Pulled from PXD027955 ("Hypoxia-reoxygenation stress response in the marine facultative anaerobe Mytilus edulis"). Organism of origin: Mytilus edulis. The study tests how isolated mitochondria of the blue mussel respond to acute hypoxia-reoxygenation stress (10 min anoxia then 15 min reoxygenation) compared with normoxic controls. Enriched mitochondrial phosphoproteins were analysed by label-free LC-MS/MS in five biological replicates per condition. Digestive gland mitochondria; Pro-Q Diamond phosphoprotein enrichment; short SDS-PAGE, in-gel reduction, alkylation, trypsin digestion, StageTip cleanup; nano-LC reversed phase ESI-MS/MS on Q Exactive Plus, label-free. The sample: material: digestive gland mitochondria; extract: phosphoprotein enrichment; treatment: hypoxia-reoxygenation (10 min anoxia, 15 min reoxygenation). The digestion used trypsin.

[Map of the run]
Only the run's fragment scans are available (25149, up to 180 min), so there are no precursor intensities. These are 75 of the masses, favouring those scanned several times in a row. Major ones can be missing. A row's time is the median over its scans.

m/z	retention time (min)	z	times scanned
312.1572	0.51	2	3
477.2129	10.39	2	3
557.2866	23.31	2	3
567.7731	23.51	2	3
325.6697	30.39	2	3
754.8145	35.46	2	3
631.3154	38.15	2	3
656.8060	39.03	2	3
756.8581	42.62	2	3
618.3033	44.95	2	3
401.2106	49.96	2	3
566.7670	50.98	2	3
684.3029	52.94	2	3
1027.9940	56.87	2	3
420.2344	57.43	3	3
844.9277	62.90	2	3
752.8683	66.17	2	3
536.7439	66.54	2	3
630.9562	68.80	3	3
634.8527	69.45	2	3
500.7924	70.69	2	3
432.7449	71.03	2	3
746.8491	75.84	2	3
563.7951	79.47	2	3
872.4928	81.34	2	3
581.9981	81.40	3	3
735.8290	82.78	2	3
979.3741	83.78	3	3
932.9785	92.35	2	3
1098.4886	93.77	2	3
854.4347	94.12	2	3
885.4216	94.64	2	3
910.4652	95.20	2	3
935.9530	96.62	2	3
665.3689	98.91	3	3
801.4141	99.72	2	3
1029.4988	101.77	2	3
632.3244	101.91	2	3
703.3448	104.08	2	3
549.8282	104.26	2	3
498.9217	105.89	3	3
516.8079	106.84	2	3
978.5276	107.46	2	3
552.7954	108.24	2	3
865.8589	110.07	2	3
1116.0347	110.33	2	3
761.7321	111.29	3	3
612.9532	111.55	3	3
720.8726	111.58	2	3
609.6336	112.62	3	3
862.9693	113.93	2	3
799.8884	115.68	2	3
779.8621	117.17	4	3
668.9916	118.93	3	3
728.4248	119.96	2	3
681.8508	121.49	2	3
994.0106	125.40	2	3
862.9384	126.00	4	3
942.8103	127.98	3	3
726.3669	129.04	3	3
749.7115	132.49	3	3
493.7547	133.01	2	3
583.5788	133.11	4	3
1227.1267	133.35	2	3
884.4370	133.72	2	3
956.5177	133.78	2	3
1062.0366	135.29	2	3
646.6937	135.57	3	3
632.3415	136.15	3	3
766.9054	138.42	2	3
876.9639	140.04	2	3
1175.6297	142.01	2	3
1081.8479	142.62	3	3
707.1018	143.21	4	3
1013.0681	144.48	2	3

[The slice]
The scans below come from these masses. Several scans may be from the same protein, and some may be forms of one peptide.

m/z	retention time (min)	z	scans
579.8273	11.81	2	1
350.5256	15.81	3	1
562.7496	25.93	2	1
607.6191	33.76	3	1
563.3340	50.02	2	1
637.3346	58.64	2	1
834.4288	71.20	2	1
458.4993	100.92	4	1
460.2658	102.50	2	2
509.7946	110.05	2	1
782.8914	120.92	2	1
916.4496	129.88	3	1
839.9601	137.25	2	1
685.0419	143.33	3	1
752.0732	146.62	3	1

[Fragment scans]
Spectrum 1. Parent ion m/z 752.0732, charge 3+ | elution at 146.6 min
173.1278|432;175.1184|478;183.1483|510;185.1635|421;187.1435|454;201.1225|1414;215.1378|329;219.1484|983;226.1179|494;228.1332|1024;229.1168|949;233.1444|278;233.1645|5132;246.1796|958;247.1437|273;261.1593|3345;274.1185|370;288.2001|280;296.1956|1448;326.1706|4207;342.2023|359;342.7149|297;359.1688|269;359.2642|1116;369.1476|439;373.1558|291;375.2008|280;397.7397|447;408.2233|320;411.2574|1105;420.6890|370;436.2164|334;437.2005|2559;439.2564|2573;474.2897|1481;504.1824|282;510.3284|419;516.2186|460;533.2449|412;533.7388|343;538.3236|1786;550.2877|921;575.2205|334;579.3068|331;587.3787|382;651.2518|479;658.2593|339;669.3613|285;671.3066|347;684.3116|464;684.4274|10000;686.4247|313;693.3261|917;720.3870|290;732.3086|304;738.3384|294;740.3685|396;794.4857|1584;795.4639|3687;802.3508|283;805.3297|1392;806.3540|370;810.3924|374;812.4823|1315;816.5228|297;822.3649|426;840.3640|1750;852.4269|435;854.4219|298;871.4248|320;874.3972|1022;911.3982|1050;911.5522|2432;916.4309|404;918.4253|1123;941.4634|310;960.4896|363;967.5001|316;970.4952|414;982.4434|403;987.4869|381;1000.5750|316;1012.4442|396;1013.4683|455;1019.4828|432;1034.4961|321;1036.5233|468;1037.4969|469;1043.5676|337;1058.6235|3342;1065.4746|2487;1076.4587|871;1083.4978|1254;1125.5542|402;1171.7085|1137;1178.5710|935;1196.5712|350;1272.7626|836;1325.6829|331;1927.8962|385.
What it could be:
1. FLFGGGGGM(ox)AATLFVQPLDLVK: 0.99
Protein: Mitochondrial 2-oxoglutarate/malate carrier protein (MEDL_28930, A0A8S3S3E6)
Peak annotations: internal TL-28 = 187.14, internal LD-28 = 201.12, internal TL = 215.14, internal FV-28 = 219.15, internal QP = 226.12, internal VQ = 228.13, internal LD = 229.12, a2 = 233.16, y2 = 246.18, internal FV = 247.14, b2 = 261.16, internal PLD = 326.17, internal LDL = 342.20, y6^2 = 342.71, y3 = 359.26, internal FVQ = 375.20, y7-18^2 = 397.74, b3 = 408.22, internal PLDL = 439.26, y4 = 474.29, internal PLDLV = 538.32, y5 = 587.38, y6 = 684.43, b8 = 693.33, y7-18 = 794.49, y7-17 = 795.46, y7 = 812.48, b9-18 = 822.36, b9 = 840.36, b10 = 911.40, y8 = 911.55, b11 = 982.44, y9 = 1058.62, b12-18 = 1065.47, b12 = 1083.50, y10 = 1171.71, b13-18 = 1178.57, b13 = 1196.57, y11 = 1272.76

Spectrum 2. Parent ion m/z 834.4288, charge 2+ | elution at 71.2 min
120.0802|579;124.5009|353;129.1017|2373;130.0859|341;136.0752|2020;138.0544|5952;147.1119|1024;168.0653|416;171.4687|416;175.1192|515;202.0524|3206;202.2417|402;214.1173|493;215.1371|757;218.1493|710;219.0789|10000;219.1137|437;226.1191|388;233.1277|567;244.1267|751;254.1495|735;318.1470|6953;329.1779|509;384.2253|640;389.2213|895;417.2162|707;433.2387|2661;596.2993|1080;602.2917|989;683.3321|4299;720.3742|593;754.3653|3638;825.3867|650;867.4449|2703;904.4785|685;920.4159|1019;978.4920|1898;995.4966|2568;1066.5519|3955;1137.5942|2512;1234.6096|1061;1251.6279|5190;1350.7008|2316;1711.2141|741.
What it could be:
1. AM(ox)VVNAAQLASYSQAK: 0.99
Protein: Mitochondrial 2-oxoglutarate/malate carrier protein (MEDL_28930, A0A8S3S3E6)
Peak annotations: y1-18 = 129.10, y1-17 = 130.09, immonium Y = 136.08, y1 = 147.11, internal VN = 214.12, y2 = 218.15, b2 = 219.08, b3-64 = 254.15, b3 = 318.15, y3-17 = 329.18, internal VVNA = 384.23, a4 = 389.22, b4 = 417.22, y4 = 433.24, y5 = 596.30, b6 = 602.29, y6 = 683.33, y7 = 754.37, y8 = 867.44, y9-17 = 978.49, y9 = 995.50, y10 = 1066.55, y11 = 1137.59, y12-17 = 1234.61, y12 = 1251.63, y13 = 1350.70

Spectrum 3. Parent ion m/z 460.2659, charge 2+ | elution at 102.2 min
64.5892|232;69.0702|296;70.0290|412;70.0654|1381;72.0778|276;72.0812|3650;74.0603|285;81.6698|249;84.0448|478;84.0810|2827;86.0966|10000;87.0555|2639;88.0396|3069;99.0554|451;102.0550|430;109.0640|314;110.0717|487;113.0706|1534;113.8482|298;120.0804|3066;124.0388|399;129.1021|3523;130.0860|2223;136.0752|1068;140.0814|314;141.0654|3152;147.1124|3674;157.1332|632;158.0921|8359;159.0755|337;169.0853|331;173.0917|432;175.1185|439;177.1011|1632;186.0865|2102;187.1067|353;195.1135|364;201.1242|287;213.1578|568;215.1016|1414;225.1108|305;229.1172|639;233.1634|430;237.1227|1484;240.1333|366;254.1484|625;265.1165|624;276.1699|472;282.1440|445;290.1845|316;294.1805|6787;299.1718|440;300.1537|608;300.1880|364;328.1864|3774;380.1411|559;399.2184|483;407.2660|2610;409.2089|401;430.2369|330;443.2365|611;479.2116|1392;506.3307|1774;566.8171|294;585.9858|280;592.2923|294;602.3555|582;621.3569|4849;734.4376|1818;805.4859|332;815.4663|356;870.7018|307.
What it could be:
1. NALDVIFK: 0.99
Protein: Mitochondrial 2-oxoglutarate/malate carrier protein (MEDL_28930, A0A8S3S3E6)
Peak annotations: immonium V = 72.08, immonium K-17 = 84.08, immonium L/I = 86.10, a1 = 87.06, immonium D = 88.04, immonium F = 120.08, y1-18 = 129.10, y1-17 = 130.09, y1 = 147.11, a2 = 158.09, b2 = 186.09, internal DV-28 = 187.11, internal LD-28 = 201.12, internal VI = 213.16, internal DV = 215.10, internal LD = 229.12, y2-18 = 276.17, b3-17 = 282.14, y2 = 294.18, b3 = 299.17, internal ALD = 300.15, internal LDV = 328.19, y3 = 407.27, y4 = 506.33, y5 = 621.36, y6 = 734.44, y7 = 805.49

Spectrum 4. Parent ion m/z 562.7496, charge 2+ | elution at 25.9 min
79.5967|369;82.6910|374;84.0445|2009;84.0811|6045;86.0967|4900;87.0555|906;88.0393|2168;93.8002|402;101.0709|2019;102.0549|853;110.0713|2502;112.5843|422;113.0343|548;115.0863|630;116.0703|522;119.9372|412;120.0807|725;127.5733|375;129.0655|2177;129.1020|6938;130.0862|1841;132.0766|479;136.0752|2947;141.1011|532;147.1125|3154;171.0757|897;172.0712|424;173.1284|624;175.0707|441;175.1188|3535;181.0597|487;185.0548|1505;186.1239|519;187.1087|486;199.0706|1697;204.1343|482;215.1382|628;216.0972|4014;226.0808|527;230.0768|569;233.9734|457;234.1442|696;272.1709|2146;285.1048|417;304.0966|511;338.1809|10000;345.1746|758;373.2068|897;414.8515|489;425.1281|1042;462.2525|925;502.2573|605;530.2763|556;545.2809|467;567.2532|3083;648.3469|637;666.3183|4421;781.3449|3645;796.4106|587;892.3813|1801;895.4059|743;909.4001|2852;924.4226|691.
What it could be:
1. TNQDVNDYR: 0.99
Protein: TRPM2 (MEDL_43346, A0A8S3TJJ3)
Peak annotations: immonium Q-17 = 84.04, immonium N = 87.06, immonium D = 88.04, immonium Q = 101.07, immonium Y = 136.08, y1 = 175.12, b2-17 = 199.07, b2 = 216.10, y2 = 338.18, y4 = 567.25, y5 = 666.32, y6 = 781.34, y7-17 = 892.38, y7 = 909.40

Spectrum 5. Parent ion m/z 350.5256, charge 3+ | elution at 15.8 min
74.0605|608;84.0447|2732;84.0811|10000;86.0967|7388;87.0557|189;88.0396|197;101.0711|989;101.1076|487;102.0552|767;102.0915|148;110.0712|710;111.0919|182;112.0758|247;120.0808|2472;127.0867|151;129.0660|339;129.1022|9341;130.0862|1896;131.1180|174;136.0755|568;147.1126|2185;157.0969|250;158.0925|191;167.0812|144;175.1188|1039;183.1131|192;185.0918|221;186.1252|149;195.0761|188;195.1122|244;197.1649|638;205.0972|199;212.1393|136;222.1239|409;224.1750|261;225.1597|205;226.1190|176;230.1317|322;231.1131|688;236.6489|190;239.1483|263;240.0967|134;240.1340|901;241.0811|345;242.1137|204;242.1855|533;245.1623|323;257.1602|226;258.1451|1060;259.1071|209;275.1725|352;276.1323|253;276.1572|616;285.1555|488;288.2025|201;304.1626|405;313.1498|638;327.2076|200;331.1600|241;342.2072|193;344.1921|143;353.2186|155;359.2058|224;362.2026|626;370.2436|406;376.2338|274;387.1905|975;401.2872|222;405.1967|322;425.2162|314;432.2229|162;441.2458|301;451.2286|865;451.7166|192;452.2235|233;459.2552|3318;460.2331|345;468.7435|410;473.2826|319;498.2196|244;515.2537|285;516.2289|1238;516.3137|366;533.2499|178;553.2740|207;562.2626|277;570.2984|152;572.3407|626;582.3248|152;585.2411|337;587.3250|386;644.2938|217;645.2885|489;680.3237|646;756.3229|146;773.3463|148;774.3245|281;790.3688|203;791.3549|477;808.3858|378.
What it could be:
1. LKQFQEEK: 0.99
Protein: UBX domain-containing protein (MEDL_2534, A0A8S3PSL5)
Peak annotations: y1^2 = 74.06, immonium E-18 = 84.04, immonium K-17 = 84.08, immonium L/I = 86.10, immonium Q = 101.07, immonium K = 101.11, immonium E = 102.06, immonium F = 120.08, y1-18 = 129.10, y1-17 = 130.09, y1 = 147.11, b2-18 = 224.18, b2-17 = 225.16, b2 = 242.19, y2-18 = 258.15, y2 = 276.16, b3-17 = 353.22, b3 = 370.24, y3-18 = 387.19, y3 = 405.20, b7^2 = 452.22, y7-17^2 = 460.23, y7^2 = 468.74, y4-18 = 515.25, y4-17 = 516.23, y4 = 533.25, y5 = 680.32, y6-18 = 790.37, y6-17 = 791.35, y6 = 808.39

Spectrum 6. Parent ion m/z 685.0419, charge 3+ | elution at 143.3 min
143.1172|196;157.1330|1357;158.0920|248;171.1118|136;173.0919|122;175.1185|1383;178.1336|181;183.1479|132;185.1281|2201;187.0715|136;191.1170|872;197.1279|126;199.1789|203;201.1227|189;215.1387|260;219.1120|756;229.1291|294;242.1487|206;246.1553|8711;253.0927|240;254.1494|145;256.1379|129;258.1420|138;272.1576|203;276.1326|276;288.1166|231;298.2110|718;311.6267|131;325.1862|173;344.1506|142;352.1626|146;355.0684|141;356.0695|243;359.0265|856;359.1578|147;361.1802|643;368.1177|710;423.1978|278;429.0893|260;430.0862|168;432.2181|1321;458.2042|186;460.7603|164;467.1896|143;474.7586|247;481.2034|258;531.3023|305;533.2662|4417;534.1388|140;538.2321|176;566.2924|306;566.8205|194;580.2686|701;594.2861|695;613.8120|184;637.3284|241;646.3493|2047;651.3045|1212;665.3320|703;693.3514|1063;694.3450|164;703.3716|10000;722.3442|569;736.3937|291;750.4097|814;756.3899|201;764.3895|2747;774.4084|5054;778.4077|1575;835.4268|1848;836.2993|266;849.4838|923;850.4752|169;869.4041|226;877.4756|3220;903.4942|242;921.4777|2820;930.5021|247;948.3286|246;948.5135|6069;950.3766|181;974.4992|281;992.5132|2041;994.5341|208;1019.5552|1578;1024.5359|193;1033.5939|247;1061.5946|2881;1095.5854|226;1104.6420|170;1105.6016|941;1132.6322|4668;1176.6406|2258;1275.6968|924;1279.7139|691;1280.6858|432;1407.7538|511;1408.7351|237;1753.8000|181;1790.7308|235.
What it could be:
1. IALLDDHVALAFAGLTADAR: 0.99
Protein: Proteasome subunit alpha type (MEDL_61506, A0A8S3UW39)
Peak annotations: internal VA-28 = 143.12, a2 = 157.13, y1-17 = 158.09, internal VA = 171.11, internal TA = 173.09, y1 = 175.12, b2 = 185.13, internal AD = 187.07, internal AF-28 = 191.12, internal LT-18 = 197.13, internal LT = 215.14, internal AF = 219.11, y2-17 = 229.13, internal AGL = 242.15, y2 = 246.16, internal DH = 253.09, internal GLT-18 = 254.15, internal GLT = 272.16, internal FAG = 276.13, internal TAD = 288.12, b3 = 298.21, internal DHV = 352.16, internal TADA = 359.16, y3 = 361.18, internal DDH = 368.12, internal DHVA = 423.20, y4 = 432.22, internal DDHV = 467.19, b9^2 = 474.76, internal LDDH = 481.20, b10^2 = 531.30, y5 = 533.27, b11^2 = 566.82, y6 = 646.35, y7 = 703.37, a7 = 750.41, y8 = 774.41, b7 = 778.41, a8 = 849.48, b8 = 877.48, y9 = 921.48, b9-18 = 930.50, b9 = 948.51, y10-18 = 974.50, y10 = 992.51, b10 = 1061.59, a11 = 1104.64, y11 = 1105.60, b11 = 1132.63, y12 = 1176.64, y13 = 1275.70, b14 = 1407.75

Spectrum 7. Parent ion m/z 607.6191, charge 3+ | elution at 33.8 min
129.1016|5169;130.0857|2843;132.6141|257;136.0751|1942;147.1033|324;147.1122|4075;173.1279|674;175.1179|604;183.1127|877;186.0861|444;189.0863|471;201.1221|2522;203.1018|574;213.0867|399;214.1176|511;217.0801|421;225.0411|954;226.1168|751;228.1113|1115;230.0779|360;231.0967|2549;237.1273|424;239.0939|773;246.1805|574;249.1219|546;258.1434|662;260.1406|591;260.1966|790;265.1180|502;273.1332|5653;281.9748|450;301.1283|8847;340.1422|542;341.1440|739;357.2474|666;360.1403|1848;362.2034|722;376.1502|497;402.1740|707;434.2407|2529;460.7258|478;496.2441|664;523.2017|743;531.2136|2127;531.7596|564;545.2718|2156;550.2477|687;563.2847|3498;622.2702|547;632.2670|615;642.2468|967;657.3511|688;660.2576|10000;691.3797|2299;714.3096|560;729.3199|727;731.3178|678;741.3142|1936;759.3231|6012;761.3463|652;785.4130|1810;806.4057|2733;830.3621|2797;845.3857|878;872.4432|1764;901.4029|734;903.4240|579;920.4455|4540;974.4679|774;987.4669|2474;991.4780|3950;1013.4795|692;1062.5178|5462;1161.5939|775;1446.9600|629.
What it could be:
1. HYTEEVAANDKEC(pam)IK: 0.90
Protein: Proteasome subunit alpha type (MEDL_61506, A0A8S3UW39)
Peak annotations: y1-18 = 129.10, y1-17 = 130.09, immonium Y = 136.08, y1 = 147.11, internal AN = 186.09, internal TE-28 = 203.10, internal TE-18 = 213.09, internal ND = 230.08, internal TE = 231.10, internal KE = 258.14, y2 = 260.20, internal YT = 265.12, a2 = 273.13, b2 = 301.13, internal TEE = 360.14, b3 = 402.17, y3 = 434.24, y7^2 = 460.73, y8^2 = 496.24, internal YTEE = 523.20, b4 = 531.21, y9^2 = 531.76, y4-18 = 545.27, y4 = 563.28, a5 = 632.27, b5-18 = 642.25, b5 = 660.26, y5 = 691.38, b6-18 = 741.31, b6 = 759.32, y6 = 806.41, b7 = 830.36, b8 = 901.40, y7-17 = 903.42, y7 = 920.45, y8-17 = 974.47, y8 = 991.48, y9 = 1062.52, y10 = 1161.59

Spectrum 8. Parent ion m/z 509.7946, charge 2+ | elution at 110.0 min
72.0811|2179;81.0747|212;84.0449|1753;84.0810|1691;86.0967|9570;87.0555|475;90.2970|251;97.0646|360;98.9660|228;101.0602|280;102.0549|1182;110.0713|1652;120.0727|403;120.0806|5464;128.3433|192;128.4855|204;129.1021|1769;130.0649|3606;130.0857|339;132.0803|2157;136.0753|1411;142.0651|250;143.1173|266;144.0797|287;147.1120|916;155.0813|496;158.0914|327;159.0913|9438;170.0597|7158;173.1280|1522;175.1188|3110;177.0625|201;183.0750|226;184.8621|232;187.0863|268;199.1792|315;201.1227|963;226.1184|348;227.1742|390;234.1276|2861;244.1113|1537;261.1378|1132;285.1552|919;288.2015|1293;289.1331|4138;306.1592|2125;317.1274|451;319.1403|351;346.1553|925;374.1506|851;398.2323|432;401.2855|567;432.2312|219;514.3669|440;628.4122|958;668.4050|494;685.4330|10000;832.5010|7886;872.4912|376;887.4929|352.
What it could be:
1. WFGNLLIR: 0.99
Protein: TRPM2 (MEDL_43346, A0A8S3TJJ3)
Peak annotations: immonium L/I = 86.10, immonium N = 87.06, immonium F = 120.08, y1-17 = 158.09, immonium W = 159.09, y1 = 175.12, internal LL-28 = 199.18, internal LL = 227.17, internal GNL = 285.16, y2 = 288.20, a2 = 306.16, internal FGN = 319.14, y3 = 401.29, y4 = 514.37, y5 = 628.41, y6-17 = 668.41, y6 = 685.43, y7 = 832.50

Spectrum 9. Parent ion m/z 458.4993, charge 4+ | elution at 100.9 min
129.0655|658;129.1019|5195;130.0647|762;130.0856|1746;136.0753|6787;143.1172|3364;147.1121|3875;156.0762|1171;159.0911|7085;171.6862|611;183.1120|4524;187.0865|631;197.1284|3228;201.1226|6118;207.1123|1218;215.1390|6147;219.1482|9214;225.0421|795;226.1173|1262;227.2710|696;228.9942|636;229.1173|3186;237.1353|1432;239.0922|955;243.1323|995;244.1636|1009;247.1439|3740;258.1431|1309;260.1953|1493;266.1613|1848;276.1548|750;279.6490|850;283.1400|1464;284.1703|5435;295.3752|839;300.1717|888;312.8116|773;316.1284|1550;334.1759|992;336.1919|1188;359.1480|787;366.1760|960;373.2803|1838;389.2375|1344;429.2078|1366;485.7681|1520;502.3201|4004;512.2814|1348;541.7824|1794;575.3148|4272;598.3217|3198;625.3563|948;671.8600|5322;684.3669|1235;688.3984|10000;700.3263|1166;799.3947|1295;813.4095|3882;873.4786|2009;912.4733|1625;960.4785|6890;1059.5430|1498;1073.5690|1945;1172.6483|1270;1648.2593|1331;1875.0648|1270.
What it could be:
1. FVELFLDRDAIEVHK: 0.99
Protein: TRPM2 (MEDL_43346, A0A8S3TJJ3)
Peak annotations: y1-18 = 129.10, y1-17 = 130.09, y1 = 147.11, a2 = 219.15, b2 = 247.14, y2-18 = 266.16, y2 = 284.17, internal EVH = 366.18, y4 = 512.28, y9^2 = 541.78, y10^2 = 598.32, y5 = 625.36, y11^2 = 671.86

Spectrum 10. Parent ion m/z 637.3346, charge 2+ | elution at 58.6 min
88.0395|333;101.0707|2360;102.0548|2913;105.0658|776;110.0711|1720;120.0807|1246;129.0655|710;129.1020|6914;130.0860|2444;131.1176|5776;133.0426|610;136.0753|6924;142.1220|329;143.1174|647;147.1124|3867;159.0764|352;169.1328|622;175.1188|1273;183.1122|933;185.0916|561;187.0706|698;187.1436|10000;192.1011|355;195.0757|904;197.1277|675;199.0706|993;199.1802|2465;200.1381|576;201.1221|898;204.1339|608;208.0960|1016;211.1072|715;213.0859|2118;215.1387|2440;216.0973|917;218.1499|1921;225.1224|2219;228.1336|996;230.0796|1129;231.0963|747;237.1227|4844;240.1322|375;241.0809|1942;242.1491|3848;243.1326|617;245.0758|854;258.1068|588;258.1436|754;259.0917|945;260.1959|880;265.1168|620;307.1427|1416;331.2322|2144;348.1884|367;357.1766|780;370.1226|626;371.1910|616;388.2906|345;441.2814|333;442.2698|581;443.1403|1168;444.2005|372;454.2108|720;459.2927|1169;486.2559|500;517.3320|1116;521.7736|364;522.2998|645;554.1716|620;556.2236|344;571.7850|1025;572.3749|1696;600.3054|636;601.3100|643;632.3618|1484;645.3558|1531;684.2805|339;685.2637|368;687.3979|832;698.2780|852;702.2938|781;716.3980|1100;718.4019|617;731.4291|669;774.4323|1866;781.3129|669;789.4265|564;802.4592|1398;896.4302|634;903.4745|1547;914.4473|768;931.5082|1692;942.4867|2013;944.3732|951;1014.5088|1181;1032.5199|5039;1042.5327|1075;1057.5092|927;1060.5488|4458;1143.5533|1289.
What it could be:
1. LQEESDLQLAK: 0.99
Protein: EIF3J (MEDL_37053, A0A8S3SYX5)
Peak annotations: immonium D = 88.04, immonium Q = 101.07, immonium E = 102.05, y1-18 = 129.10, y1-17 = 130.09, y1 = 147.11, y2-18 = 200.14, y2-17 = 201.12, y2 = 218.15, b2-17 = 225.12, b2 = 242.15, y3 = 331.23, internal DLQ = 357.18, b3 = 371.19, y4-18 = 441.28, y4-17 = 442.27, y4 = 459.29, y10-18^2 = 571.79, y5 = 572.37, b6-18 = 684.28, b6-17 = 685.26, y6 = 687.40, b6 = 702.29, y7 = 774.43, y8 = 903.47, y9-18 = 1014.51, y9 = 1032.52, y10-17 = 1143.55

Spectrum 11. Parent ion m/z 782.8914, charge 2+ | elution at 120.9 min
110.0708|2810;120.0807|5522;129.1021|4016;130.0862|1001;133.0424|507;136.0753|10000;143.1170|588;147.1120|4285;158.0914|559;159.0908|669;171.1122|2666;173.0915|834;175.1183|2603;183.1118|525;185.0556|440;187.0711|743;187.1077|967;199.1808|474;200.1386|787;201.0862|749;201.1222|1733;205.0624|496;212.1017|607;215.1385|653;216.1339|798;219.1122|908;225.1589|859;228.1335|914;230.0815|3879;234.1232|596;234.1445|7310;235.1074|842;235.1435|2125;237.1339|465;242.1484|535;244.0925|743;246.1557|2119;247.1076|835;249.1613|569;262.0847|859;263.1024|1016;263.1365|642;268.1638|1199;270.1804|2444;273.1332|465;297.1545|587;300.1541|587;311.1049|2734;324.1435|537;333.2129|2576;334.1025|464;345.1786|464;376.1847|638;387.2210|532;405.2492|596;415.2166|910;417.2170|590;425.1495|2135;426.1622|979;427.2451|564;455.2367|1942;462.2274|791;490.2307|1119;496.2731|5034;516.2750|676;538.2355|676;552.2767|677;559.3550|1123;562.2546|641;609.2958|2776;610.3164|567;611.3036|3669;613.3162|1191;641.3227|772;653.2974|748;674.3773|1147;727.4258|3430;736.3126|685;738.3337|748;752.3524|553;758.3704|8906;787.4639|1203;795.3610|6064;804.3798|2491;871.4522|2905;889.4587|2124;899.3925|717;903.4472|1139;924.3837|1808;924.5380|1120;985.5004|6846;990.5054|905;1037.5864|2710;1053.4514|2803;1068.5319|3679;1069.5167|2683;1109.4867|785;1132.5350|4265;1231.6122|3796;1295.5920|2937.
What it could be:
1. LGVYM(ox)NIFDYVSK: 0.99
Protein: Mitochondrial 2-oxoglutarate/malate carrier protein (MEDL_28930, A0A8S3S3E6)
Peak annotations: immonium F = 120.08, y1-18 = 129.10, y1-17 = 130.09, immonium Y = 136.08, a2 = 143.12, y1 = 147.11, b2 = 171.11, internal VS = 187.11, internal NI-28 = 200.14, y2-18 = 216.13, internal NI = 228.13, y2 = 234.14, internal FD-28 = 235.11, internal VY-28 = 235.14, internal M(ox)N = 262.08, internal FD = 263.10, internal VY = 263.14, b3 = 270.18, internal YM(ox) = 311.10, y3 = 333.21, internal IFD = 376.18, internal YM(ox)N = 425.15, internal FDY = 426.16, internal NIFD = 490.23, y4 = 496.27, internal YM(ox)NI = 538.24, y5 = 611.30, y6 = 758.37, y7 = 871.45, y8 = 985.50, y9-64 = 1068.53, y9 = 1132.54, y10 = 1295.59

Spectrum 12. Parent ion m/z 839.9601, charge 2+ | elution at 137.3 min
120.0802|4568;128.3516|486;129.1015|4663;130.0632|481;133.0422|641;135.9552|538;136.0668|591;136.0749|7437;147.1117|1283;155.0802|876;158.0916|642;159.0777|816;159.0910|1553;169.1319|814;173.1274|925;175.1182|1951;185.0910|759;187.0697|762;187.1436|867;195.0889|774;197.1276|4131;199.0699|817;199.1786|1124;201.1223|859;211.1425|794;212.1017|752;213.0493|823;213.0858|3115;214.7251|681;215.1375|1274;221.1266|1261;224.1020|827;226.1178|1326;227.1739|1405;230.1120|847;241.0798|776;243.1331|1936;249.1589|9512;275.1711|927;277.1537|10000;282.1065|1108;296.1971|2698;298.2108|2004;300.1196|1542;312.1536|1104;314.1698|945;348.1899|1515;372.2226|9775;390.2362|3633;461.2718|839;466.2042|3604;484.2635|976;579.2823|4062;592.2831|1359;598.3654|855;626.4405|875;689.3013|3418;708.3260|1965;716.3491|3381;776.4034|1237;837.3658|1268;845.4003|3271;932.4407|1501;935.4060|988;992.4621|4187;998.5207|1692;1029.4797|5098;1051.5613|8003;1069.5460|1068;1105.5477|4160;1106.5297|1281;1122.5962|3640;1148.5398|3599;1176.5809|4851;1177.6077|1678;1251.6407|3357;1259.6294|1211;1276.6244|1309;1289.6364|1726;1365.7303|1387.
What it could be:
1. YILLALFESQEPQK: 0.99
Protein: TRPM2 (MEDL_43346, A0A8S3TJJ3)
Peak annotations: immonium F = 120.08, y1-18 = 129.10, immonium Y = 136.07, y1 = 147.11, a2 = 249.16, y2 = 275.17, b2 = 277.15, internal LLA = 298.21, y3 = 372.22, b3 = 390.24, y6 = 716.35, y7 = 845.40, y8 = 992.46, y9 = 1105.55, y10 = 1176.58

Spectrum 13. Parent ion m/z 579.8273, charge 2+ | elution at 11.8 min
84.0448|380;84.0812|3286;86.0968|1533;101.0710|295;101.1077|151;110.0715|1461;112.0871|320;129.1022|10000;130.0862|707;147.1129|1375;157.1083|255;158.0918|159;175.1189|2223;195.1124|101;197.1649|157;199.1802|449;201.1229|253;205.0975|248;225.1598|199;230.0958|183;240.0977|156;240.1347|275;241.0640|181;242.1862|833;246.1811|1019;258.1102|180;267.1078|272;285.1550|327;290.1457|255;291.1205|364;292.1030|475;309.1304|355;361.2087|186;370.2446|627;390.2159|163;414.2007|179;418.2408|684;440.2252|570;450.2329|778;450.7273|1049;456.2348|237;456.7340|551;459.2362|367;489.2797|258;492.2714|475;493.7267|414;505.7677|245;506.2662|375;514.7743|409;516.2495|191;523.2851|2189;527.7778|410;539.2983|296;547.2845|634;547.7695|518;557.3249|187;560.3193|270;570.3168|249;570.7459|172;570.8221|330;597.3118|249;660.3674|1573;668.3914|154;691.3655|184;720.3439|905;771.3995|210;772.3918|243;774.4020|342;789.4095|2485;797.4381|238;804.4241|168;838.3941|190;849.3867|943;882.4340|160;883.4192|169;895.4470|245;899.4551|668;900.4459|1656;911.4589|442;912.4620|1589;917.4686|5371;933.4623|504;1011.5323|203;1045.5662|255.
What it could be:
1. IKQELEKDR: 0.99
Protein: UBX domain-containing protein (MEDL_2534, A0A8S3PSL5)
Peak annotations: immonium E-18 = 84.04, immonium K-17 = 84.08, immonium L/I = 86.10, immonium Q = 101.07, immonium K = 101.11, immonium R-17 = 112.09, y1-18 = 157.11, y1-17 = 158.09, y1 = 175.12, b2-17 = 225.16, internal QE-18 = 240.10, b2 = 242.19, internal QE = 258.11, y2 = 290.15, b3 = 370.24, y3 = 418.24, y7-18^2 = 450.23, y7-17^2 = 450.73, y7^2 = 459.24, y8-17^2 = 514.77, y8^2 = 523.29, y4 = 547.28, parent-18^2 = 570.82, y5 = 660.37, y6-18 = 771.40, y6 = 789.41, y7-18 = 899.46, y7-17 = 900.45, y7 = 917.47, y8 = 1045.57

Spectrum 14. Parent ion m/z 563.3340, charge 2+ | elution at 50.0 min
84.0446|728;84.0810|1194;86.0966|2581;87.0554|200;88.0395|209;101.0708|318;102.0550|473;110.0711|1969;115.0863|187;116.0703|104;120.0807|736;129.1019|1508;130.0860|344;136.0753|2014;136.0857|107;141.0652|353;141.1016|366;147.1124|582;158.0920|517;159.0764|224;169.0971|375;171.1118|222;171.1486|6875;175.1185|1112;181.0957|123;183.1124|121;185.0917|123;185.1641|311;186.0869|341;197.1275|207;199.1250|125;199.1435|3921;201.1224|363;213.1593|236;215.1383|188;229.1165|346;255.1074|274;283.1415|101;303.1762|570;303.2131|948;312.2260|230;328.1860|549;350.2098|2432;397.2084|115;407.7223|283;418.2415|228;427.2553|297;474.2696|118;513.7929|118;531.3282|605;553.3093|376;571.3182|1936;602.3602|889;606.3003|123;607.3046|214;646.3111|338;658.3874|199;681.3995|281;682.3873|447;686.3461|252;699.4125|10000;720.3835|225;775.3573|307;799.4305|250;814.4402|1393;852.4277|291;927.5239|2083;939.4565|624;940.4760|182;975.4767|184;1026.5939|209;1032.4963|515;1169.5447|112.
What it could be:
1. VVLDPALDRK: 0.99
Protein: Uncharacterized protein (MEDL_47413, A0A8S3TMD1)
Peak annotations: immonium K-17 = 84.08, immonium L/I = 86.10, immonium D = 88.04, y1-18 = 129.10, y1-17 = 130.09, internal PA-28 = 141.10, y1 = 147.11, internal PA = 169.10, a2 = 171.15, internal VL-28 = 185.16, b2 = 199.14, internal LD-28 = 201.12, internal VL = 213.16, internal LD = 229.12, y2 = 303.21, b3 = 312.23, internal VLD = 328.19, y6^2 = 350.21, internal LDPA = 397.21, y7^2 = 407.72, y3 = 418.24, b4 = 427.26, y4 = 531.33, internal PALDR = 553.31, y5 = 602.36, y6-18 = 681.40, y6-17 = 682.39, y6 = 699.41, y7 = 814.44, y8 = 927.52, y9 = 1026.59

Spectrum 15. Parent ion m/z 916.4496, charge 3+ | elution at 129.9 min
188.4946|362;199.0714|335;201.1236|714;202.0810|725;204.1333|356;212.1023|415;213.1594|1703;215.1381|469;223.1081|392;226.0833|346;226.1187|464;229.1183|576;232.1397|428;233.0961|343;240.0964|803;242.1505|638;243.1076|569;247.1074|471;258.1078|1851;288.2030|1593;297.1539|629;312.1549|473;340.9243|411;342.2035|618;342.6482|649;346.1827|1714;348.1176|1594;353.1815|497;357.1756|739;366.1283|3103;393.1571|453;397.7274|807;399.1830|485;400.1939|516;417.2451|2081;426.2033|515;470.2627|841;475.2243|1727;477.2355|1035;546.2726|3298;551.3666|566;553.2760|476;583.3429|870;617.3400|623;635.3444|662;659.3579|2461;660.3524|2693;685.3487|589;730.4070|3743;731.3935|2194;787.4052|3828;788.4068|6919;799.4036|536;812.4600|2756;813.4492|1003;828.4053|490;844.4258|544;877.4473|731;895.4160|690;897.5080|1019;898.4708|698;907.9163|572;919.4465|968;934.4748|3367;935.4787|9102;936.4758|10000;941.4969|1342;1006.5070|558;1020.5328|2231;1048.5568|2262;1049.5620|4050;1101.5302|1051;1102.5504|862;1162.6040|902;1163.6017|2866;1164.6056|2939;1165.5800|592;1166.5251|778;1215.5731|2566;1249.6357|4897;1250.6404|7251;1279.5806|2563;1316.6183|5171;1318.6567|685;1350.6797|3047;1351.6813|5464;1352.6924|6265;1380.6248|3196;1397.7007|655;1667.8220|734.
What it could be:
1. LVEQISNLEQNVTNC(cam)QM(ox)ALEELR: 0.99
Protein: TRPM2 (MEDL_43346, A0A8S3TJJ3)
Peak annotations: b2 = 213.16, y2 = 288.20, b3 = 342.20, y3 = 417.25, b4 = 470.26, b5 = 583.34, y6 = 730.41, y7-64 = 813.45, y7 = 877.45, b8 = 897.51, y9-64 = 1101.53, y10-64 = 1215.57, b11-18 = 1250.64, y10 = 1279.58, y11-64 = 1316.62, b12-17 = 1350.68, y11 = 1380.62

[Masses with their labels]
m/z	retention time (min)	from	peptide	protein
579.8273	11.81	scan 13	IKQELEKDR	UBX domain-containing protein (A0A8S3PSL5)
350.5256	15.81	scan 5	LKQFQEEK	UBX domain-containing protein (A0A8S3PSL5)
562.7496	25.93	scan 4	TNQDVNDYR	TRPM2 (A0A8S3TJJ3)
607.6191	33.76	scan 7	HYTEEVAANDKEC(pam)IK	Proteasome subunit alpha type (A0A8S3UW39)
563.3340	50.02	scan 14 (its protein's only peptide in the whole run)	VVLDPALDRK	Uncharacterized protein (A0A8S3TMD1) (rests on one peptide)
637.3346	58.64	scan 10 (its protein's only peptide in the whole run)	LQEESDLQLAK	EIF3J (A0A8S3SYX5) (rests on one peptide)
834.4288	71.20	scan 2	AM(ox)VVNAAQLASYSQAK	Mitochondrial 2-oxoglutarate/malate carrier protein (A0A8S3S3E6)
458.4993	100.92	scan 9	FVELFLDRDAIEVHK	TRPM2 (A0A8S3TJJ3)
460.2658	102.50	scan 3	NALDVIFK	Mitochondrial 2-oxoglutarate/malate carrier protein (A0A8S3S3E6)
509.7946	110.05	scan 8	WFGNLLIR	TRPM2 (A0A8S3TJJ3)
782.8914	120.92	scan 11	LGVYM(ox)NIFDYVSK	Mitochondrial 2-oxoglutarate/malate carrier protein (A0A8S3S3E6)
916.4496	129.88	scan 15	LVEQISNLEQNVTNC(cam)QM(ox)ALEELR	TRPM2 (A0A8S3TJJ3)
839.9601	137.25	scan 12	YILLALFESQEPQK	TRPM2 (A0A8S3TJJ3)
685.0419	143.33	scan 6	IALLDDHVALAFAGLTADAR	Proteasome subunit alpha type (A0A8S3UW39)
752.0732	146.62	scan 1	FLFGGGGGM(ox)AATLFVQPLDLVK	Mitochondrial 2-oxoglutarate/malate carrier protein (A0A8S3S3E6)

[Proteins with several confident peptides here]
- Scans 1, 2, 3 and 11: 4 peptides of Mitochondrial 2-oxoglutarate/malate carrier protein (MEDL_28930, A0A8S3S3E6). These scans cover residues 13-34, 87-99, 180-195 and 250-257 of its 306 residues.
- Scans 4, 8, 9, 12 and 15: 5 peptides of TRPM2 (MEDL_43346, A0A8S3TJJ3). These scans cover residues 230-238, 395-408, 464-478, 691-698 and 1217-1239 of its 1274 residues.
- Scans 5 and 13: 2 peptides of UBX domain-containing protein (MEDL_2534, A0A8S3PSL5). These scans cover residues 211-218 and 241-249 of its 273 residues.
- Scans 6 and 7: 2 peptides of Proteasome subunit alpha type (MEDL_61506, A0A8S3UW39). These scans cover residues 51-70 and 89-103 of its 161 residues.